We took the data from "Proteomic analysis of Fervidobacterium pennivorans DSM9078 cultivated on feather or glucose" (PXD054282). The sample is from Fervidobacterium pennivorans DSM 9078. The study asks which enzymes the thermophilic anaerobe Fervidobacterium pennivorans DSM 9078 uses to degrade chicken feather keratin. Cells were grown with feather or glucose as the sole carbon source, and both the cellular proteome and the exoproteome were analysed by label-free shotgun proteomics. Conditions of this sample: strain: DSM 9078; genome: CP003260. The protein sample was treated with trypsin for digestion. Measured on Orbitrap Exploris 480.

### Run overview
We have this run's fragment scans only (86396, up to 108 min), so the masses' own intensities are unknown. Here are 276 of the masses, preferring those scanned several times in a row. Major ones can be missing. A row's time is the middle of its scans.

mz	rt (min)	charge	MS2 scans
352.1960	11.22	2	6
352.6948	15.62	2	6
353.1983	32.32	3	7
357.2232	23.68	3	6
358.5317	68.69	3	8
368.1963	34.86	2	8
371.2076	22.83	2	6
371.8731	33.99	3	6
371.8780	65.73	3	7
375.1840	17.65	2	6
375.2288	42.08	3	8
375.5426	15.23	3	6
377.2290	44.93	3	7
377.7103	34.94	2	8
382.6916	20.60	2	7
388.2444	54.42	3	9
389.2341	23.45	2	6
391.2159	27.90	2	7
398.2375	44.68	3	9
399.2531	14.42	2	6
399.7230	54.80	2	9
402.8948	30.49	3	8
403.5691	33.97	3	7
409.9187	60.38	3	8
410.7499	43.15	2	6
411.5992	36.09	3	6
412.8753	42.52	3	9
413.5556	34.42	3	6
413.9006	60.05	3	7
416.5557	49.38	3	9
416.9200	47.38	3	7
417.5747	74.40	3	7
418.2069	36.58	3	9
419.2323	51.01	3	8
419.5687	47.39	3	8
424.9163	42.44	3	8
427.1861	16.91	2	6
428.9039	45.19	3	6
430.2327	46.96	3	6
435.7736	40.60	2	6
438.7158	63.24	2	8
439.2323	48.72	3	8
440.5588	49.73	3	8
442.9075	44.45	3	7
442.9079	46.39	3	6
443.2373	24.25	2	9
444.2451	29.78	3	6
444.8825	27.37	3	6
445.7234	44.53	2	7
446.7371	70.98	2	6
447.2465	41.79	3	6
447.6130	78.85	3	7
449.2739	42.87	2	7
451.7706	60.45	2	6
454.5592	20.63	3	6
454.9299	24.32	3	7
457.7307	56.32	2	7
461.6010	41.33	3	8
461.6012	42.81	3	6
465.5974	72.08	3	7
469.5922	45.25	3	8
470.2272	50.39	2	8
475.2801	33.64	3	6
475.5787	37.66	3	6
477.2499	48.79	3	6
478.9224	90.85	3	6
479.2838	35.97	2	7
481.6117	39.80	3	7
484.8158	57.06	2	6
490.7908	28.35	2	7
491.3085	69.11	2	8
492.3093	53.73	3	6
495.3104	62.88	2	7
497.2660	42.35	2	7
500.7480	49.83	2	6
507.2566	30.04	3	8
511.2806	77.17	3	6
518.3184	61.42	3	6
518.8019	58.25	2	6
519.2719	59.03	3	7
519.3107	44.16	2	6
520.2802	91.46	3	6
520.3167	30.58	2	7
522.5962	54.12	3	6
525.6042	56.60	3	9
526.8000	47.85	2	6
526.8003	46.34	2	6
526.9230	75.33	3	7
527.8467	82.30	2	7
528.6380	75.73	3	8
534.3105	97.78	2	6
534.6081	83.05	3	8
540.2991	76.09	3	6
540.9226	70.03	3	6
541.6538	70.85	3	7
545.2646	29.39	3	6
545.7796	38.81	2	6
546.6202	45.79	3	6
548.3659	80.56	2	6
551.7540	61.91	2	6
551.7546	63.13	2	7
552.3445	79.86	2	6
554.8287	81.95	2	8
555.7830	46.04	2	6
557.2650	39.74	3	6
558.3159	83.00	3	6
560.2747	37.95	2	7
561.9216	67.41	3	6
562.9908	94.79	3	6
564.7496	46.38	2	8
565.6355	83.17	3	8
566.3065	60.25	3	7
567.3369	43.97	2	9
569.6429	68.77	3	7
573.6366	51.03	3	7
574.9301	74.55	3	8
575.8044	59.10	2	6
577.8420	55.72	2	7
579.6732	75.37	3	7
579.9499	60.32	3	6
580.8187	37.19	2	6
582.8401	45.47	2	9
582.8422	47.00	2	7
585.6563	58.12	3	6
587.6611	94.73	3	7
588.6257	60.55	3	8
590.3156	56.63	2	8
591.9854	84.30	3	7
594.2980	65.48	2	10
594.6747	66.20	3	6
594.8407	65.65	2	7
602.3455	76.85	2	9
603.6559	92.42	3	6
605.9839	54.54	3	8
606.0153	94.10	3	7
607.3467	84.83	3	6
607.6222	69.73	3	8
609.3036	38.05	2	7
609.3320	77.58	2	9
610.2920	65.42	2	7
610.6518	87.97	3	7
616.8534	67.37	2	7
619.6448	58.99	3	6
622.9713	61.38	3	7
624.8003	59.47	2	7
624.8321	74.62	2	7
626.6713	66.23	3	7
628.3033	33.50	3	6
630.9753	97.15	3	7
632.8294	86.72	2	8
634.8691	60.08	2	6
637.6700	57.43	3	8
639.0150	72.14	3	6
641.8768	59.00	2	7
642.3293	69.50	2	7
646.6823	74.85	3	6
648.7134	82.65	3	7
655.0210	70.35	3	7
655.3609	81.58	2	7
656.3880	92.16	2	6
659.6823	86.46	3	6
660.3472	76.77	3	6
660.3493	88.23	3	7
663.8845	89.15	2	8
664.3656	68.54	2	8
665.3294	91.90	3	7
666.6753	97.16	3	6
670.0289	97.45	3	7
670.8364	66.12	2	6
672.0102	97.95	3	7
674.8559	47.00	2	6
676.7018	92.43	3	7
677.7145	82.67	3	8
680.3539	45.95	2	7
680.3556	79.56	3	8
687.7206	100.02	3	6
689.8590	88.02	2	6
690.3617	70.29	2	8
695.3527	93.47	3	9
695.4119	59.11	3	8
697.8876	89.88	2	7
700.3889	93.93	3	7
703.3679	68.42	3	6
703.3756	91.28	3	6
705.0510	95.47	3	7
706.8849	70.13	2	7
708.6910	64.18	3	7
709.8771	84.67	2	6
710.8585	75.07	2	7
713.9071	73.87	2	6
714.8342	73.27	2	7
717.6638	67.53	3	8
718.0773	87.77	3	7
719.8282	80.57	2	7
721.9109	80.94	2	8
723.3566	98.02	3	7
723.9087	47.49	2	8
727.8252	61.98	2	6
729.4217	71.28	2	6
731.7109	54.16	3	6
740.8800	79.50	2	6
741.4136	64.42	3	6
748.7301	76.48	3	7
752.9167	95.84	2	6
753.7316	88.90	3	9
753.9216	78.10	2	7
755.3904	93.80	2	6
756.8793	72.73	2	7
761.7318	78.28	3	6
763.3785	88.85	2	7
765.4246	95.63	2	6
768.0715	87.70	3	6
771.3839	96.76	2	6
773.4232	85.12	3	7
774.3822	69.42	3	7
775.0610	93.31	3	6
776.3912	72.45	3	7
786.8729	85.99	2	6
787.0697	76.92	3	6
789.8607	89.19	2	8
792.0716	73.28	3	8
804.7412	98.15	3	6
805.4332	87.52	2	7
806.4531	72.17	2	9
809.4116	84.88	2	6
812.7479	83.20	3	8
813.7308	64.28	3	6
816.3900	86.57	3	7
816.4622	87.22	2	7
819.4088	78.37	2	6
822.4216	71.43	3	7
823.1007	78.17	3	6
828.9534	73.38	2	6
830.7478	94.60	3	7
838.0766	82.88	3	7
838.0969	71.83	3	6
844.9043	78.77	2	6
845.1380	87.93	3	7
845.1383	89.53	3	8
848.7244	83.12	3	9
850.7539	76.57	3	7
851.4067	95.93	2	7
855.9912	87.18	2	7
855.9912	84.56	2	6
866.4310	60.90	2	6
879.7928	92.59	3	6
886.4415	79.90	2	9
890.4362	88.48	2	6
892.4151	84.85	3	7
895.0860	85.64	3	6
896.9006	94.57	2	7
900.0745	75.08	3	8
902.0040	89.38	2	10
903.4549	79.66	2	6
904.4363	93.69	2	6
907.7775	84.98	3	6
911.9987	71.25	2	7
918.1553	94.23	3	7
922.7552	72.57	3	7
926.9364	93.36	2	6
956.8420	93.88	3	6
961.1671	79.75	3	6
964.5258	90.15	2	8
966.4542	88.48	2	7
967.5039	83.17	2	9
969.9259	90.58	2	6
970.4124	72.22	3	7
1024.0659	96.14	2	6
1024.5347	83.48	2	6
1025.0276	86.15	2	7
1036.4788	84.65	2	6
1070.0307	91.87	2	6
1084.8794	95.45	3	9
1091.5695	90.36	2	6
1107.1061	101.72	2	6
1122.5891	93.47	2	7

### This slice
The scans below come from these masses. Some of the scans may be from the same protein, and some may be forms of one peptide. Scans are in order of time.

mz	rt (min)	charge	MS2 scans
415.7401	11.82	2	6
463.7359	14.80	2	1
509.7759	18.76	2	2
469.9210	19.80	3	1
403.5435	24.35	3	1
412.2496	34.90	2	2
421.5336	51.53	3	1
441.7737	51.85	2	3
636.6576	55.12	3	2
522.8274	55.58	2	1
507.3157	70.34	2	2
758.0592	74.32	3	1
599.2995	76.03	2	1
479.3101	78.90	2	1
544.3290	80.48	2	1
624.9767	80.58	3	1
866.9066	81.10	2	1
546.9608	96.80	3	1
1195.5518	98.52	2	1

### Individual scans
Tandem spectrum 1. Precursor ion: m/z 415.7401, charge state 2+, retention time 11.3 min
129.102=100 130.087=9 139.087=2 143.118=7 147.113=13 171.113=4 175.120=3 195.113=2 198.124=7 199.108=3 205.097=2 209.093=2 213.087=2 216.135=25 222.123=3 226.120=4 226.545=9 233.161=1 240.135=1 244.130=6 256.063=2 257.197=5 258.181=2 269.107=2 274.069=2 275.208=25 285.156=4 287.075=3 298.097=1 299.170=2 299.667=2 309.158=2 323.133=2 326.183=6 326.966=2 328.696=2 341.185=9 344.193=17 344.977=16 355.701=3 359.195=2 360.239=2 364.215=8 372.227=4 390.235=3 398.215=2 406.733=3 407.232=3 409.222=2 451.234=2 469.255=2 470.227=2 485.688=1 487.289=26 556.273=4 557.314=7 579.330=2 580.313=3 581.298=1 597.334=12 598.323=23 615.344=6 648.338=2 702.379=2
Candidates:
* SKQPDKK: high, 99%
Protein: Diguanylate cyclase (GGDEF) domain-containing protein (Ferpe_0785, H9UBK9)
Interpreted peaks: 129.102 y1-H2O | 130.087 y1-NH3 | 147.113 y1 | 198.124 b2-H2O | 199.108 b2-NH3 | 213.087 int PD | 216.135 b2 | 226.120 int QP | 244.130 int DK | 257.197 y2-H2O | 258.181 y2-NH3 | 275.208 y2 | 299.170 y5-H2O 2+ | 299.667 y5-NH3 2+ | 326.183 b3-H2O | 341.185 int PDK | 344.193 b3 | 372.227 y6 2+ | 390.235 y3 | 406.733 prec-H2O 2+ | 407.232 prec-NH3 2+ | 487.289 y4 | 556.273 b5 | 597.334 y5-H2O | 598.323 y5-NH3 | 615.344 y5

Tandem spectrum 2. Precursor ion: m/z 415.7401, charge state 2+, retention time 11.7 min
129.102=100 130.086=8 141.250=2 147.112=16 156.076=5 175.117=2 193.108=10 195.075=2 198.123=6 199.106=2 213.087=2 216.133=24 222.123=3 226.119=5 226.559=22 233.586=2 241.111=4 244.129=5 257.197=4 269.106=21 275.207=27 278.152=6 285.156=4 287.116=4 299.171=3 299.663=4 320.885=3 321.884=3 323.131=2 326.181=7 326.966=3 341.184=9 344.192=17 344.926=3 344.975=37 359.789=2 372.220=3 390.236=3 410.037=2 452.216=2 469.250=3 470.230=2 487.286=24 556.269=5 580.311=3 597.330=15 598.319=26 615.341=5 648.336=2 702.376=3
Same precursor as scan 1 and at about the same time. Recurring here: scan 1's b3, b5, y1, y2, y3, y4, y5 and y6 2+.
Candidates:
* SKQPDKK: high, 99%
Protein: Diguanylate cyclase (GGDEF) domain-containing protein (Ferpe_0785, H9UBK9)
Interpreted peaks: 129.102 y1-H2O | 130.086 y1-NH3 | 147.112 y1 | 198.123 b2-H2O | 199.106 b2-NH3 | 213.087 int PD | 216.133 b2 | 226.119 int QP | 244.129 int DK | 257.197 y2-H2O | 275.207 y2 | 299.171 y5-H2O 2+ | 299.663 y5-NH3 2+ | 326.181 b3-H2O | 341.184 int PDK | 344.192 b3 | 372.220 y6 2+ | 390.236 y3 | 487.286 y4 | 556.269 b5 | 597.330 y5-H2O | 598.319 y5-NH3 | 615.341 y5

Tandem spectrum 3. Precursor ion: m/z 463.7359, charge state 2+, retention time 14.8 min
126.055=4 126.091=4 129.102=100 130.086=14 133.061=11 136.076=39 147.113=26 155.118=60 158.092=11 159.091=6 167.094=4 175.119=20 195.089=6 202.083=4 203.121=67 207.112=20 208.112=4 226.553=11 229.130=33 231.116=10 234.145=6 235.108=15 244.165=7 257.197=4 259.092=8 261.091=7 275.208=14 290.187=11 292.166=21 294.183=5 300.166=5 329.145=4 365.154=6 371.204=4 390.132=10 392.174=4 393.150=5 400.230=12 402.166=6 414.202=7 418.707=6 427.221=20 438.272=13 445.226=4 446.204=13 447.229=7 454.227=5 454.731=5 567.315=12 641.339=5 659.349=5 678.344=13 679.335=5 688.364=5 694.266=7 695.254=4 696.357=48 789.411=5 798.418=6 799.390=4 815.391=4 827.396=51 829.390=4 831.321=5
Candidates:
* VMEEYKK: high, 98%
Protein: Peptide deformylase (def, H9UBD0)
Interpreted peaks: 129.102 y1-H2O | 130.086 y1-NH3 | 136.076 imm. Y | 147.113 y1 | 203.121 a2 | 231.116 b2 | 257.197 y2-H2O | 275.208 y2 | 390.132 int MEE | 414.202 y6 2+ | 438.272 y3 | 454.731 prec-H2O 2+ | 567.315 y4 | 678.344 y5-H2O | 679.335 y5-NH3 | 696.357 y5 | 827.396 y6

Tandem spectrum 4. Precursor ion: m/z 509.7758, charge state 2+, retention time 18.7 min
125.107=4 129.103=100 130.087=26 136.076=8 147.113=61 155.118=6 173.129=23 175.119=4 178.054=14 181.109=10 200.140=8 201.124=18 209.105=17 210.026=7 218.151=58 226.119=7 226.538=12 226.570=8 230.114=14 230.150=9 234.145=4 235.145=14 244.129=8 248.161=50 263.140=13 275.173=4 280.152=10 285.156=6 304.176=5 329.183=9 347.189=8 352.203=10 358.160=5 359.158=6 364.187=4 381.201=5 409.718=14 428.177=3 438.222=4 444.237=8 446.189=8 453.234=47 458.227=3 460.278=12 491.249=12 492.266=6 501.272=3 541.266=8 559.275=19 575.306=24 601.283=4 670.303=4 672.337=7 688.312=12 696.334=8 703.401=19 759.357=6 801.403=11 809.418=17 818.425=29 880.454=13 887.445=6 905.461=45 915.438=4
Candidates:
* LSDKDIEAK: high, 99%
Protein: Diguanylate cyclase (GGDEF) domain-containing protein (Ferpe_0785, H9UBK9)
Interpreted peaks: 129.103 y1-H2O | 130.087 y1-NH3 | 147.113 y1 | 173.129 a2 | 200.140 y2-H2O | 201.124 b2 | 218.151 y2 | 244.129 int DK | 329.183 y3-H2O | 352.203 y6 2+ | 358.160 int DIE | 359.158 int DKD | 409.718 y7 2+ | 446.189 int SDKD | 453.234 y8 2+ | 460.278 y4 | 541.266 b5-H2O | 559.275 b5 | 575.306 y5 | 703.401 y6 | 801.403 b7 | 818.425 y7 | 887.445 y8-H2O | 905.461 y8

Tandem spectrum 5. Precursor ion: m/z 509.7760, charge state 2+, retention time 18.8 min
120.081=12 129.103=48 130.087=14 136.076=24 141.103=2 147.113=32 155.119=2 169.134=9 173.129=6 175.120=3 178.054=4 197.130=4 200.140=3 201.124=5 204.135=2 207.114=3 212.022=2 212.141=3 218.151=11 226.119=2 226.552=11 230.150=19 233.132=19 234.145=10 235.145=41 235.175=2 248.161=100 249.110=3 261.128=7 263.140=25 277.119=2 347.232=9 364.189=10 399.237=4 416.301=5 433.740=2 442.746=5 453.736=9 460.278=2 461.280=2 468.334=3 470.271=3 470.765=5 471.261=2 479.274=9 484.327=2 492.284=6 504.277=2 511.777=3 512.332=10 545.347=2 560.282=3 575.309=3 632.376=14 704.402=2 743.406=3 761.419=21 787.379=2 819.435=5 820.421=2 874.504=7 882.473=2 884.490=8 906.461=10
The same precursor as scan 4 and at about the same time. Shared peaks include that scan's b2, y1, y2, y4 and y5.
Candidates:
* LSDKDIEAK: fairly high, 90%
Protein: Diguanylate cyclase (GGDEF) domain-containing protein (Ferpe_0785, H9UBK9)
Interpreted peaks: 129.103 y1-H2O | 130.087 y1-NH3 | 147.113 y1 | 173.129 a2 | 200.140 y2-H2O | 201.124 b2 | 218.151 y2 | 460.278 y4 | 575.309 y5

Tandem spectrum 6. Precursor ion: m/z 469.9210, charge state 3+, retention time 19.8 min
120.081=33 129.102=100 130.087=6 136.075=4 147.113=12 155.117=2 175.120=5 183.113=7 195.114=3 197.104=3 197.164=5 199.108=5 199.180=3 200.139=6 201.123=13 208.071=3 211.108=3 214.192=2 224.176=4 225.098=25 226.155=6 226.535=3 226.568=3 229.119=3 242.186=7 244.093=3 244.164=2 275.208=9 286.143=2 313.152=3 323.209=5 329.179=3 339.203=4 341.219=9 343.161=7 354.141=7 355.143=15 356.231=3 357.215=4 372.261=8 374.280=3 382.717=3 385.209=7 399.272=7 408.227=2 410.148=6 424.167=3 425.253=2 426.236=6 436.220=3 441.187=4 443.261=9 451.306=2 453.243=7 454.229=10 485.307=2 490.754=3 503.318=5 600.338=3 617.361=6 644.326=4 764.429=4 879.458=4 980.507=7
Candidates:
* AKEVTDFNEVKK: high, 99%
Protein: Peptide deformylase (def, H9UBD0)
Interpreted peaks: 120.081 imm. F | 129.102 y1-H2O | 130.087 y1-NH3 | 147.113 y1 | 183.113 b2-NH3 | 200.139 b2 | 275.208 y2 | 329.179 b3 | 339.203 int KEV-H2O | 343.161 int NEV | 357.215 int KEV | 374.280 y3 | 382.717 y6 2+ | 485.307 y4-H2O | 490.754 y8 2+ | 503.318 y4 | 600.338 y5-NH3 | 617.361 y5 | 644.326 b6 | 764.429 y6 | 879.458 y7 | 980.507 y8

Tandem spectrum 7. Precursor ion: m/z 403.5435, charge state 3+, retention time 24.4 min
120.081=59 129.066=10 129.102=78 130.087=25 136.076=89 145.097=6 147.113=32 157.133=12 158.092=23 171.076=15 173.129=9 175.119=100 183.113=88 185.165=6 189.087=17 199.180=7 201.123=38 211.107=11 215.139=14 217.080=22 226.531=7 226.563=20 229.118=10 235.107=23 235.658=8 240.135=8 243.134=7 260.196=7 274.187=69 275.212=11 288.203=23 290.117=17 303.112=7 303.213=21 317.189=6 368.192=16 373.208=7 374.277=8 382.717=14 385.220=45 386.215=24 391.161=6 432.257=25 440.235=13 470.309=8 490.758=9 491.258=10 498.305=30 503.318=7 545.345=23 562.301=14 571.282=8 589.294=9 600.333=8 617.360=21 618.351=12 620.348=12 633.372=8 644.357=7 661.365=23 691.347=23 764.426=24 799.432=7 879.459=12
Relative to scan 6, the neutral mass is about 199.13 Da lighter. Recurring here: that scan's y2, y3, y4, y5, y6, y6 2+, y7 and y8 2+.
Candidates:
* EVTDFNEVKK: high, 99%
Protein: Peptide deformylase (def, H9UBD0)
Interpreted peaks: 120.081 imm. F | 129.102 y1-H2O | 130.087 y1-NH3 | 147.113 y1 | 201.123 a2 | 211.107 b2-H2O | 229.118 b2 | 275.212 y2 | 374.277 y3 | 382.717 y6 2+ | 391.161 int FNE | 440.235 y7 2+ | 490.758 y8 2+ | 491.258 y8 2+ isotope | 503.318 y4 | 600.333 y5-NH3 | 617.360 y5 | 764.426 y6 | 879.459 y7

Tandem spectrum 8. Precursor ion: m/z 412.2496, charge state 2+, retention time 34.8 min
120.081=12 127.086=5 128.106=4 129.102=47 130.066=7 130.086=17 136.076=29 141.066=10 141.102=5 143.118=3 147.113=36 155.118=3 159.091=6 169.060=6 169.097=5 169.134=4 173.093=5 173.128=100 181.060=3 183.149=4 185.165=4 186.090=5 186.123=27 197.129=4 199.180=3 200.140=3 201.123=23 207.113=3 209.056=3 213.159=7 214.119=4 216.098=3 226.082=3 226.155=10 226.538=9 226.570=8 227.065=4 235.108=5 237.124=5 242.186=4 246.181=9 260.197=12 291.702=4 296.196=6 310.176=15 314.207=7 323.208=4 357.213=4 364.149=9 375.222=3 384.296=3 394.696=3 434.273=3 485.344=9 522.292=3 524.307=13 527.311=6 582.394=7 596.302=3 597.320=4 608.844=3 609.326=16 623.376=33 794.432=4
Candidates: unassigned

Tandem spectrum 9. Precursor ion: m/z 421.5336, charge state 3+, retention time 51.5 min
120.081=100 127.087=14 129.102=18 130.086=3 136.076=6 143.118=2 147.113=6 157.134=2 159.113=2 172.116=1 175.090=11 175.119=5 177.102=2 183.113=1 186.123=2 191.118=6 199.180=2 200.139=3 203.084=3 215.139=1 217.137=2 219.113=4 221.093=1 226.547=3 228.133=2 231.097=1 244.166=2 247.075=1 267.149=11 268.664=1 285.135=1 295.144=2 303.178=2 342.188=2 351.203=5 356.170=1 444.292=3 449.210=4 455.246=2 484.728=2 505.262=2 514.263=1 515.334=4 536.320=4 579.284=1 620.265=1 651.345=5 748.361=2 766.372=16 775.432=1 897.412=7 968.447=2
Candidates:
* FFAMDDGKGFK: high, 99%
Protein: Peptide deformylase (def, H9UBD0)
Interpreted peaks: 120.081 imm. F | 129.102 y1-H2O | 130.086 y1-NH3 | 147.113 y1 | 175.090 int AM-CO | 186.123 int GK | 191.118 int FA-CO | 203.084 int AM | 219.113 int FA | 247.075 int MD | 267.149 a2 | 268.664 y5 2+ | 295.144 b2 | 351.203 y3 | 449.210 y8 2+ | 484.728 y9 2+ | 536.320 y5 | 651.345 y6 | 748.361 y7-H2O | 766.372 y7 | 897.412 y8 | 968.447 y9

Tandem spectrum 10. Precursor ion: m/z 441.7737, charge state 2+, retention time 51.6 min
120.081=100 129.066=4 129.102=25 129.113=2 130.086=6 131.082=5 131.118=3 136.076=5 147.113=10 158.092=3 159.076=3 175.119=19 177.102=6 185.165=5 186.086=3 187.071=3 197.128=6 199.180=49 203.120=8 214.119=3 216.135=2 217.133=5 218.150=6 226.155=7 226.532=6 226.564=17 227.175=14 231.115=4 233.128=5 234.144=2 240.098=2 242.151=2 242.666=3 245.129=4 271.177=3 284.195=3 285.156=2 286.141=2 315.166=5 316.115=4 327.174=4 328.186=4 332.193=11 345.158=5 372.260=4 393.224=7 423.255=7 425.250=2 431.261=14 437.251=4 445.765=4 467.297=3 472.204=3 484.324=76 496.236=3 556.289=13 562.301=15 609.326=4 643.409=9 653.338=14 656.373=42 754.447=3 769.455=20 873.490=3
Candidates:
* ILGDPVLR: fairly high, 95%
Protein: Peptide deformylase (def, H9UBD0)
Interpreted peaks: 129.113 imm. R | 158.092 y1-NH3 | 175.119 y1 | 199.180 a2 | 227.175 b2 | 242.666 y4 2+ | 271.177 y2-NH3 | 284.195 b3 | 286.141 int LGD | 467.297 y4-NH3 | 484.324 y4 | 656.373 y6 | 769.455 y7

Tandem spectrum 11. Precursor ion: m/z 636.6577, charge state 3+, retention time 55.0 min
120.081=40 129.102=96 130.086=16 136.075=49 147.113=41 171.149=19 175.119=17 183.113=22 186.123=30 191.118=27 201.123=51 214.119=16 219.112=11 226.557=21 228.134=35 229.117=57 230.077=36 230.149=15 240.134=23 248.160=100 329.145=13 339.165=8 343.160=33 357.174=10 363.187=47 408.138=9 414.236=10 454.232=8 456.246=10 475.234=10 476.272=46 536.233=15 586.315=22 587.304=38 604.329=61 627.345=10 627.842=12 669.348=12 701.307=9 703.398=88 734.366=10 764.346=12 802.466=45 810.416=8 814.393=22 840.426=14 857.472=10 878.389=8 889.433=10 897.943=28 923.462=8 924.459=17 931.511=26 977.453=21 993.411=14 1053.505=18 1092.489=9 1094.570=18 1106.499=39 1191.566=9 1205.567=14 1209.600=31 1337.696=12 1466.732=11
Candidates:
* IDNVEKDYEVVQIDTK: high, 99%
Protein: Diguanylate cyclase (GGDEF) domain-containing protein (Ferpe_0785, H9UBK9)
Interpreted peaks: 129.102 y1-H2O | 130.086 y1-NH3 | 136.075 imm. Y | 147.113 y1 | 186.123 int NV-CO | 201.123 a2 | 214.119 int NV | 228.134 int VQ | 229.117 b2 | 230.077 int DN | 230.149 y2-H2O | 248.160 y2 | 329.145 int DNV | 343.160 b3 | 357.174 int QID | 363.187 y3 | 408.138 int DYE | 456.246 int EVVQ | 476.272 y4 | 536.233 int EKDY | 586.315 y5-H2O | 587.304 y5-NH3 | 604.329 y5 | 669.348 y11 2+ | 703.398 y6 | 802.466 y7 | 814.393 b7 | 840.426 y14 2+ | 889.433 y15-NH3 2+ | 897.943 y15 2+ | 931.511 y8 | 977.453 b8 | 1094.570 y9 | 1106.499 b9 | 1205.567 b10 | 1209.600 y10 | 1337.696 y11 | 1466.732 y12

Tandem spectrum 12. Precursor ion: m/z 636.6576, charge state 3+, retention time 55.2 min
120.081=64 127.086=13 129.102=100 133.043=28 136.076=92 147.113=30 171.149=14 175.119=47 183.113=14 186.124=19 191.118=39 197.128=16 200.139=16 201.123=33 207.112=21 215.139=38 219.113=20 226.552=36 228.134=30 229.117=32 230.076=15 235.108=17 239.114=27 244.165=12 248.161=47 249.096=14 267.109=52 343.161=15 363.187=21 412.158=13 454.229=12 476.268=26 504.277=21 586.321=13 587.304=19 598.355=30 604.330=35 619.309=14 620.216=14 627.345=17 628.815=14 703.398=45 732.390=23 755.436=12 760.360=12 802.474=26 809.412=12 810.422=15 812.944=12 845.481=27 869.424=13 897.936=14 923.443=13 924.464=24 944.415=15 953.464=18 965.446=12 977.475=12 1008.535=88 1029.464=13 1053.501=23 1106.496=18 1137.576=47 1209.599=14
The same precursor as scan 11 and at about the same time. Recurring here: that scan's y2, y3, y4, y5, y6, y7, y10 and y15 2+.
Candidates:
* IDNVEKDYEVVQIDTK: high, 99%
Protein: Diguanylate cyclase (GGDEF) domain-containing protein (Ferpe_0785, H9UBK9)
Interpreted peaks: 129.102 y1-H2O | 136.076 imm. Y | 147.113 y1 | 201.123 a2 | 229.117 b2 | 248.161 y2 | 343.161 b3 | 363.187 y3 | 476.268 y4 | 586.321 y5-H2O | 587.304 y5-NH3 | 604.330 y5 | 703.398 y6 | 802.474 y7 | 897.936 y15 2+ | 1106.496 b9 | 1209.599 y10

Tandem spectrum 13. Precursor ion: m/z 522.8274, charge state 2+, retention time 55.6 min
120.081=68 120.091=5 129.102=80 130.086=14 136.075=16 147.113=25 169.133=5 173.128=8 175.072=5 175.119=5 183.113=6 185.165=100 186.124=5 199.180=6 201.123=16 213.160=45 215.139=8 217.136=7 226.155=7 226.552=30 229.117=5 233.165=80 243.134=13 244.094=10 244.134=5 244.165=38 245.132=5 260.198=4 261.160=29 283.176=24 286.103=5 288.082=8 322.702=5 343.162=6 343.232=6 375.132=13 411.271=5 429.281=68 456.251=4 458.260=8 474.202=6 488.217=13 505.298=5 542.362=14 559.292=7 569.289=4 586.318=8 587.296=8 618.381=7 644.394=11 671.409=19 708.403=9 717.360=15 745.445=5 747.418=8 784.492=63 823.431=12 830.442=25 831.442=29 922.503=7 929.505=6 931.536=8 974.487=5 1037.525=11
Candidates:
* FIIEIPGKK: high, 99%
Protein: Diguanylate cyclase (GGDEF) domain-containing protein (Ferpe_0785, H9UBK9)
Interpreted peaks: 120.081 imm. F | 129.102 y1-H2O | 130.086 y1-NH3 | 147.113 y1 | 233.165 a2 | 261.160 b2 | 283.176 int PGK | 411.271 y4-H2O | 429.281 y4 | 542.362 y5 | 671.409 y6 | 784.492 y7

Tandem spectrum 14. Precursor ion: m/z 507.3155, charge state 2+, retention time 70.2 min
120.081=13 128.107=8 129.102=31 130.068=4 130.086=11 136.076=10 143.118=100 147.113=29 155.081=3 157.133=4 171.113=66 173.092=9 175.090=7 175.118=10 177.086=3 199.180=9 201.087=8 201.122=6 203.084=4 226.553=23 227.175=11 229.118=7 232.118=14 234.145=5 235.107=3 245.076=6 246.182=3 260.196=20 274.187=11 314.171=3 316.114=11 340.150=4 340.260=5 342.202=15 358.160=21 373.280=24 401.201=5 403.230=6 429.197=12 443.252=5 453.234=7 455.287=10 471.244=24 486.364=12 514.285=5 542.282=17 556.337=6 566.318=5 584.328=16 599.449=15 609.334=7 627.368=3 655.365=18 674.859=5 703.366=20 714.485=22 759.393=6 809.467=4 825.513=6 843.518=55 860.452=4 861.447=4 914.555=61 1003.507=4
Candidates:
* VAEDLLLIK: high, 99%
Protein: Diguanylate cyclase (GGDEF) domain-containing protein (Ferpe_0785, H9UBK9)
Interpreted peaks: 129.102 y1-H2O | 130.086 y1-NH3 | 143.118 a2 | 147.113 y1 | 171.113 b2 | 173.092 int AE-CO | 199.180 int LL-CO | 201.087 int AE | 201.122 int DL-CO | 227.175 int LL | 229.118 int DL | 245.076 int ED | 260.196 y2 | 316.114 int AED | 340.150 int EDL-H2O | 340.260 int LLL | 342.202 int DLL | 358.160 int EDL | 373.280 y3 | 429.197 int AEDL | 455.287 int DLLL | 471.244 int EDLL | 486.364 y4 | 599.449 y5 | 825.513 y7-H2O | 843.518 y7 | 914.555 y8

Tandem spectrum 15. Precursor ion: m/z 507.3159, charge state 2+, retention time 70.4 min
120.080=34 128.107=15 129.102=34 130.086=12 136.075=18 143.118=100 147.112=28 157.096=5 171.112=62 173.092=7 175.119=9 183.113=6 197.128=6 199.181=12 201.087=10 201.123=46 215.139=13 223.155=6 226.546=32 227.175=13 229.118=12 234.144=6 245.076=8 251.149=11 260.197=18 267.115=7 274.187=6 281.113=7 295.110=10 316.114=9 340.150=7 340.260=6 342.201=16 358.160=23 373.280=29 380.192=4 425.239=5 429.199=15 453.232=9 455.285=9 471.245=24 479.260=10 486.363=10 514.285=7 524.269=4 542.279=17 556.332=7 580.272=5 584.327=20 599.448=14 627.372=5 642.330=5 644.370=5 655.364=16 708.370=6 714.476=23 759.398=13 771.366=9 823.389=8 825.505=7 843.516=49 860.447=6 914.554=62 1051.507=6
Same precursor as scan 14 and at about the same time. Recurring here: that scan's b2, y1, y2, y3, y4, y5, y7 and y8.
Candidates:
* VAEDLLLIK: high, 99%
Protein: Diguanylate cyclase (GGDEF) domain-containing protein (Ferpe_0785, H9UBK9)
Interpreted peaks: 129.102 y1-H2O | 130.086 y1-NH3 | 143.118 a2 | 147.112 y1 | 171.112 b2 | 173.092 int AE-CO | 199.181 int LL-CO | 201.087 int AE | 201.123 int DL-CO | 227.175 int LL | 229.118 int DL | 245.076 int ED | 260.197 y2 | 316.114 int AED | 340.150 int EDL-H2O | 340.260 int LLL | 342.201 int DLL | 358.160 int EDL | 373.280 y3 | 429.199 int AEDL | 455.285 int DLLL | 471.245 int EDLL | 486.363 y4 | 599.448 y5 | 714.476 y6 | 825.505 y7-H2O | 843.516 y7 | 914.554 y8

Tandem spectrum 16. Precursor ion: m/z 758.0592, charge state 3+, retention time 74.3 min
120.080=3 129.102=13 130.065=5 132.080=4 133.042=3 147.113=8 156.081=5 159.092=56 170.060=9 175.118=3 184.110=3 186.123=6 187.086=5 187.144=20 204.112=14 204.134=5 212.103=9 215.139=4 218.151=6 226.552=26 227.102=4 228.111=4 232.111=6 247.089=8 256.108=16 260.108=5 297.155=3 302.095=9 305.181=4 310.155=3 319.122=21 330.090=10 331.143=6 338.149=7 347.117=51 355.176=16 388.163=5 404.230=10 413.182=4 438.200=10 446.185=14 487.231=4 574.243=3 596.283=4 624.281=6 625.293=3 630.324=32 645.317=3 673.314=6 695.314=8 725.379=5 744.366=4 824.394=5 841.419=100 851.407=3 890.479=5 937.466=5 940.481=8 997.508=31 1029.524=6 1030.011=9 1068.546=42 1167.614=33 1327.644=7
Candidates:
* TLGKEFDRQDLMIFSSVTGK: fairly high, 90%
Protein: Diguanylate cyclase (GGDEF) domain-containing protein (Ferpe_0785, H9UBK9)
Interpreted peaks: 120.080 imm. F | 129.102 y1-H2O | 147.113 y1 | 186.123 y2-H2O | 187.144 a2 | 204.134 y2 | 215.139 b2 | 305.181 y3 | 725.379 y7 | 1029.524 y18 2+
Likely co-fragmented peptide: WC(+57.02)VAGVPNPEWAK (2+, m/z 757.37): 218.151 y2 | 347.117 b2 | 404.230 y3 | 446.185 b3 | 574.243 b5 | 630.324 y5 | 673.314 b6 | 744.366 y6 | 841.419 y7 | 997.508 y9 | 1068.546 y10 | 1167.614 y11 | 1327.644 y12

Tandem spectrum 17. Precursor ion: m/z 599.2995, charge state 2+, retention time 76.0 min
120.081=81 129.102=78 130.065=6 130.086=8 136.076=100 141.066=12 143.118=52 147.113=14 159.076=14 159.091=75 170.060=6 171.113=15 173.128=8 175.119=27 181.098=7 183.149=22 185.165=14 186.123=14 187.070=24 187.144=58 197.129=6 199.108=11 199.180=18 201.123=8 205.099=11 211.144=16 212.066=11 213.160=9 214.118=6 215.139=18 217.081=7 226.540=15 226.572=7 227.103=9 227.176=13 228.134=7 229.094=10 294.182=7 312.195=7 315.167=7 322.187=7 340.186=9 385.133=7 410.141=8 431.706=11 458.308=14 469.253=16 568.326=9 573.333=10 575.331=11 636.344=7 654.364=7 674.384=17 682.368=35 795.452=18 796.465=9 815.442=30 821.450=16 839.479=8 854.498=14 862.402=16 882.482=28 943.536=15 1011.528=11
Candidates:
* ADESINVFFR: high, 99%
Protein: Diguanylate cyclase (GGDEF) domain-containing protein (Ferpe_0785, H9UBK9)
Interpreted peaks: 120.081 imm. F | 159.076 a2 | 175.119 y1 | 187.070 b2 | 315.167 int SIN | 322.187 y2 | 385.133 b4-H2O | 469.253 y3 | 568.326 y4 | 682.368 y5 | 795.452 y6 | 882.482 y7 | 1011.528 y8

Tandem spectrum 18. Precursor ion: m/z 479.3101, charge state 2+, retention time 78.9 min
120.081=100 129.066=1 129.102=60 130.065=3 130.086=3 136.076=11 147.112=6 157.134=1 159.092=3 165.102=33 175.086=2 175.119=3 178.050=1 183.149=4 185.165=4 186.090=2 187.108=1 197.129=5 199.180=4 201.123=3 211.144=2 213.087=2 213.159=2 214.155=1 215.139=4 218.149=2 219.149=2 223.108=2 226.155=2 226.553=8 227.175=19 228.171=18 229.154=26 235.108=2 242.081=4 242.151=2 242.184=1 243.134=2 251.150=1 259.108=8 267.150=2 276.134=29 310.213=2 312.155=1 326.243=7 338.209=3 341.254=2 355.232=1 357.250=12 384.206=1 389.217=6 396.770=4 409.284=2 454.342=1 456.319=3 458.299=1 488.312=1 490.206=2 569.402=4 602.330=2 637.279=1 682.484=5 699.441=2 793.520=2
Candidates: not identified

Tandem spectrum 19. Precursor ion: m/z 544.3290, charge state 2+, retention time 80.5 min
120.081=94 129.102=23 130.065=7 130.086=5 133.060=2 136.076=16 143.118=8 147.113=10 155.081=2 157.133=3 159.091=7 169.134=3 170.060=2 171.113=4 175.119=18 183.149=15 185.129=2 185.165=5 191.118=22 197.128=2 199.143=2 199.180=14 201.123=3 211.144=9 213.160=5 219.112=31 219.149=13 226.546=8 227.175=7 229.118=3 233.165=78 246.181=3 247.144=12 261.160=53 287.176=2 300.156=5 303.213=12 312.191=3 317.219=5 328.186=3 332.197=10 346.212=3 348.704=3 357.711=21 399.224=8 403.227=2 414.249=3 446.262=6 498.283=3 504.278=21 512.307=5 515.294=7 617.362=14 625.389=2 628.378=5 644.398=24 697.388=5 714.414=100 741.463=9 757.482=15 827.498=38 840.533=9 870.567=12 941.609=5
Candidates:
* FILPITVER: high, 99%
Protein: Diguanylate cyclase (GGDEF) domain-containing protein (Ferpe_0785, H9UBK9)
Interpreted peaks: 120.081 imm. F | 175.119 y1 | 183.149 int LP-CO | 199.180 int IL-CO | 201.123 int TV | 211.144 int LP | 227.175 int IL | 229.118 int VE | 233.165 a2 | 261.160 b2 | 312.191 int PIT | 348.704 y6-H2O 2+ | 357.711 y6 2+ | 403.227 y3 | 414.249 y7 2+ | 504.278 y4 | 617.362 y5 | 697.388 y6-NH3 | 714.414 y6 | 827.498 y7
Likely co-fragmented peptide: FALIVVEAVK (2+, m/z 544.84): 147.113 y1 | 219.112 b2 | 246.181 y2 | 317.219 y3 | 332.197 b3 | 446.262 y4 | 644.398 y6 | 757.482 y7 | 870.567 y8 | 941.609 y9

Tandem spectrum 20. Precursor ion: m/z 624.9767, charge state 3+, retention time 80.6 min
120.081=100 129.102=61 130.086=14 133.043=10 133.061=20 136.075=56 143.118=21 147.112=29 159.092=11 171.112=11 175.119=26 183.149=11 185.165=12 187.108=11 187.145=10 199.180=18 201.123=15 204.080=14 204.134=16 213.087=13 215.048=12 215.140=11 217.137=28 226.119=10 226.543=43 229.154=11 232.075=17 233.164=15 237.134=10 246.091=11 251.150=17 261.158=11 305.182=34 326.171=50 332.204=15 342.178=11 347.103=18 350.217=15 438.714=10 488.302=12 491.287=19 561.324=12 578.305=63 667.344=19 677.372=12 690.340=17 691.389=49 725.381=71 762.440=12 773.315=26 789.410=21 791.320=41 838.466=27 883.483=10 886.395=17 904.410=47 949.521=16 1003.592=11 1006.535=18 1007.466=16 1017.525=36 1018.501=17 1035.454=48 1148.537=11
Relative to scan 16, the neutral mass is about 399.25 Da lighter. Shared peaks include that scan's y1, y2, y3 and y7.
Candidates:
* EFDRQDLMIFSSVTGK: high, 99%
Protein: Diguanylate cyclase (GGDEF) domain-containing protein (Ferpe_0785, H9UBK9)
Interpreted peaks: 120.081 imm. F | 129.102 y1-H2O | 130.086 y1-NH3 | 147.112 y1 | 187.108 y2-NH3 | 204.134 y2 | 305.182 y3 | 491.287 y5 | 725.381 y7 | 773.315 b6-H2O | 838.466 y8 | 886.395 b7-H2O | 904.410 b7 | 1035.454 b8 | 1148.537 b9
Likely co-fragmented peptide: AC(+57.02)DLVDWIEK (2+, m/z 624.80): 232.075 b2 | 347.103 b3 | 690.340 y5 | 789.410 y6 | 1017.525 y8

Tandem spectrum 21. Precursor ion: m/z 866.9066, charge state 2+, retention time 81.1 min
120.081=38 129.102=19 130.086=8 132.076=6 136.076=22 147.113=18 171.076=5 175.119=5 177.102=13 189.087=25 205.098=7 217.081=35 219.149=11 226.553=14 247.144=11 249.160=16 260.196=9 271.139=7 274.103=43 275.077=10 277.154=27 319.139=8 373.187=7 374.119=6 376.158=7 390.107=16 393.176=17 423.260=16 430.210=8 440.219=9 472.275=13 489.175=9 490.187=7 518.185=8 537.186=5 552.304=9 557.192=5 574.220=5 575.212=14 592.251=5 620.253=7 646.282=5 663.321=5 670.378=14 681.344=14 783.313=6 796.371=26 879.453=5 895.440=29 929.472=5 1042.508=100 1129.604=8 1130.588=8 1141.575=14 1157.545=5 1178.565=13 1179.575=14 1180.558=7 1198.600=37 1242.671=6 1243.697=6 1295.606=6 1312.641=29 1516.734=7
Candidates:
* SEGFNGVFVDEEYLK: high, 99%
Protein: Diguanylate cyclase (GGDEF) domain-containing protein (Ferpe_0785, H9UBK9)
Interpreted peaks: 120.081 imm. F | 129.102 y1-H2O | 130.086 y1-NH3 | 136.076 imm. Y | 147.113 y1 | 177.102 int GF-CO | 189.087 a2 | 205.098 int GF | 217.081 b2 | 219.149 int VF-CO | 247.144 int VF | 249.160 int YL-CO | 260.196 y2 | 271.139 int NGV | 274.103 b3 | 277.154 int YL | 319.139 int GFN | 374.119 int DEE | 423.260 y3 | 518.185 b5-NH3 | 537.186 int DEEY | 552.304 y4 | 574.220 b6-H2O | 575.212 b6-NH3 | 681.344 y5 | 796.371 y6 | 895.440 y7 | 1042.508 y8 | 1141.575 y9 | 1198.600 y10 | 1295.606 y11-NH3 | 1312.641 y11 | 1516.734 y13

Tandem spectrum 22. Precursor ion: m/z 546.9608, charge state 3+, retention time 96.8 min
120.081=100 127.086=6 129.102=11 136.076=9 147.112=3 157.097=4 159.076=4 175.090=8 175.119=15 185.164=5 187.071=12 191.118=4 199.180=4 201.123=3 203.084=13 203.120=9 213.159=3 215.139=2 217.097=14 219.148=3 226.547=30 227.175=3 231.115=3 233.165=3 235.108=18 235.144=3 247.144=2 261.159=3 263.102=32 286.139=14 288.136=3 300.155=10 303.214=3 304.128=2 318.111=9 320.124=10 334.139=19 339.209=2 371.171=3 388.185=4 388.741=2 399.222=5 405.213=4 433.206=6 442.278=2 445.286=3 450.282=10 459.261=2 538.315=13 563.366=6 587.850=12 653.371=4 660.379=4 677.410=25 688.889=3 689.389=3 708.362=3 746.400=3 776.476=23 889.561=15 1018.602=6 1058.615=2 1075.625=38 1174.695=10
Candidates:
* FDAMVGELVNIFKR: high, 99%
Protein: Diguanylate cyclase (GGDEF) domain-containing protein (Ferpe_0785, H9UBK9)
Interpreted peaks: 120.081 imm. F | 129.102 int VG-CO | 157.097 int VG | 159.076 int DA-CO | 175.090 int AM-CO | 175.119 y1 | 185.164 int LV-CO | 187.071 int DA | 203.084 int AM | 203.120 int MV-CO | 213.159 int LV | 231.115 int MV | 233.165 int IF-CO | 235.108 a2 | 261.159 int IF | 263.102 b2 | 286.139 int VGE | 288.136 int MVG | 300.155 int GEL | 303.214 y2 | 318.111 int DAM | 334.139 b3 | 339.209 y5 2+ | 388.741 y6 2+ | 399.222 int VGEL | 445.286 y7 2+ | 450.282 y3 | 538.315 y9 2+ | 563.366 y4 | 587.850 y10 2+ | 653.371 y11 2+ | 660.379 y5-NH3 | 677.410 y5 | 688.889 y12 2+ | 689.389 y12 2+ isotope | 746.400 y13 2+ | 776.476 y6 | 889.561 y7 | 1018.602 y8 | 1075.625 y9 | 1174.695 y10

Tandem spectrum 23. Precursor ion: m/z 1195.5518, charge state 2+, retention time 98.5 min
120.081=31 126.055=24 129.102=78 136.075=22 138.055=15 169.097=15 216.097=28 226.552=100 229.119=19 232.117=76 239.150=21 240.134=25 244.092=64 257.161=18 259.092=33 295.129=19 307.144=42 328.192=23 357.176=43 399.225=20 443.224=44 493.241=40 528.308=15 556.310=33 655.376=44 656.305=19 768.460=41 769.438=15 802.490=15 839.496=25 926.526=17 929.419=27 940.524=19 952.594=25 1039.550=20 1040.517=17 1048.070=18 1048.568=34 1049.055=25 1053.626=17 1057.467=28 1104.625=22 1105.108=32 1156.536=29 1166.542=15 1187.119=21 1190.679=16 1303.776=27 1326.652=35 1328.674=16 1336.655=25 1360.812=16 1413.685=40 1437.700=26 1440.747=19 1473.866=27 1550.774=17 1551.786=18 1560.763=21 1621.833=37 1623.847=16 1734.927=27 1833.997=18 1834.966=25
Candidates:
* NELSQEEFSGLVQC(+57.02)LYSVC(+57.02)K: high, 99%
Protein: Diguanylate cyclase (GGDEF) domain-containing protein (Ferpe_0785, H9UBK9)
Interpreted peaks: 120.081 imm. F | 129.102 y1-H2O | 136.075 imm. Y | 216.097 a2 | 244.092 b2 | 307.144 y2 | 357.176 b3 | 493.241 y4 | 656.305 y5 | 929.419 y7 | 1156.536 y9 | 1326.652 y11 | 1413.685 y12 | 1560.763 y13

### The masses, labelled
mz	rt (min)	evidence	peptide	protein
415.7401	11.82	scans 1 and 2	SKQPDKK	Diguanylate cyclase (GGDEF) domain-containing protein (H9UBK9)
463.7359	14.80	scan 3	VMEEYKK	def
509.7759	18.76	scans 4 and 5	LSDKDIEAK	Diguanylate cyclase (GGDEF) domain-containing protein (H9UBK9)
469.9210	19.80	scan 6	AKEVTDFNEVKK	def
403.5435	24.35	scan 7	EVTDFNEVKK	def
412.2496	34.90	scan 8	unknown	-
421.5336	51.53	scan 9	FFAMDDGKGFK	def
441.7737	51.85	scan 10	ILGDPVLR	def
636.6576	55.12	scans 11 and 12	IDNVEKDYEVVQIDTK	Diguanylate cyclase (GGDEF) domain-containing protein (H9UBK9)
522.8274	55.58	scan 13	FIIEIPGKK	Diguanylate cyclase (GGDEF) domain-containing protein (H9UBK9)
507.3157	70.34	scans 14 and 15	VAEDLLLIK	Diguanylate cyclase (GGDEF) domain-containing protein (H9UBK9)
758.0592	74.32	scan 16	TLGKEFDRQDLMIFSSVTGK	Diguanylate cyclase (GGDEF) domain-containing protein (H9UBK9)
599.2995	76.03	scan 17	ADESINVFFR	Diguanylate cyclase (GGDEF) domain-containing protein (H9UBK9)
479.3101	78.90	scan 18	unknown	-
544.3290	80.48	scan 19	FILPITVER	Diguanylate cyclase (GGDEF) domain-containing protein (H9UBK9)
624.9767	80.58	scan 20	EFDRQDLMIFSSVTGK	Diguanylate cyclase (GGDEF) domain-containing protein (H9UBK9)
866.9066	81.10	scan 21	SEGFNGVFVDEEYLK	Diguanylate cyclase (GGDEF) domain-containing protein (H9UBK9)
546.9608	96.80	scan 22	FDAMVGELVNIFKR	Diguanylate cyclase (GGDEF) domain-containing protein (H9UBK9)
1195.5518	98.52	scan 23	NELSQEEFSGLVQC(+57.02)LYSVC(+57.02)K	Diguanylate cyclase (GGDEF) domain-containing protein (H9UBK9)

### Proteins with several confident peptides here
- Scans 1, 2, 4, 5, 11, 12, 13, 14, 15, 16, 17, 19, 20, 21, 22 and 23: 12 peptides of Diguanylate cyclase (GGDEF) domain-containing protein (Ferpe_0785, H9UBK9). These scans cover residues 31-49, 134-148, 208-223, 267-300, 339-363 and 367-395 of its 1226 residues.
- Scans 3, 6, 7, 9 and 10: 5 peptides of Peptide deformylase (def, H9UBD0). These scans cover residues 5-12, 15-26, 54-64 and 156-162 of its 169 residues.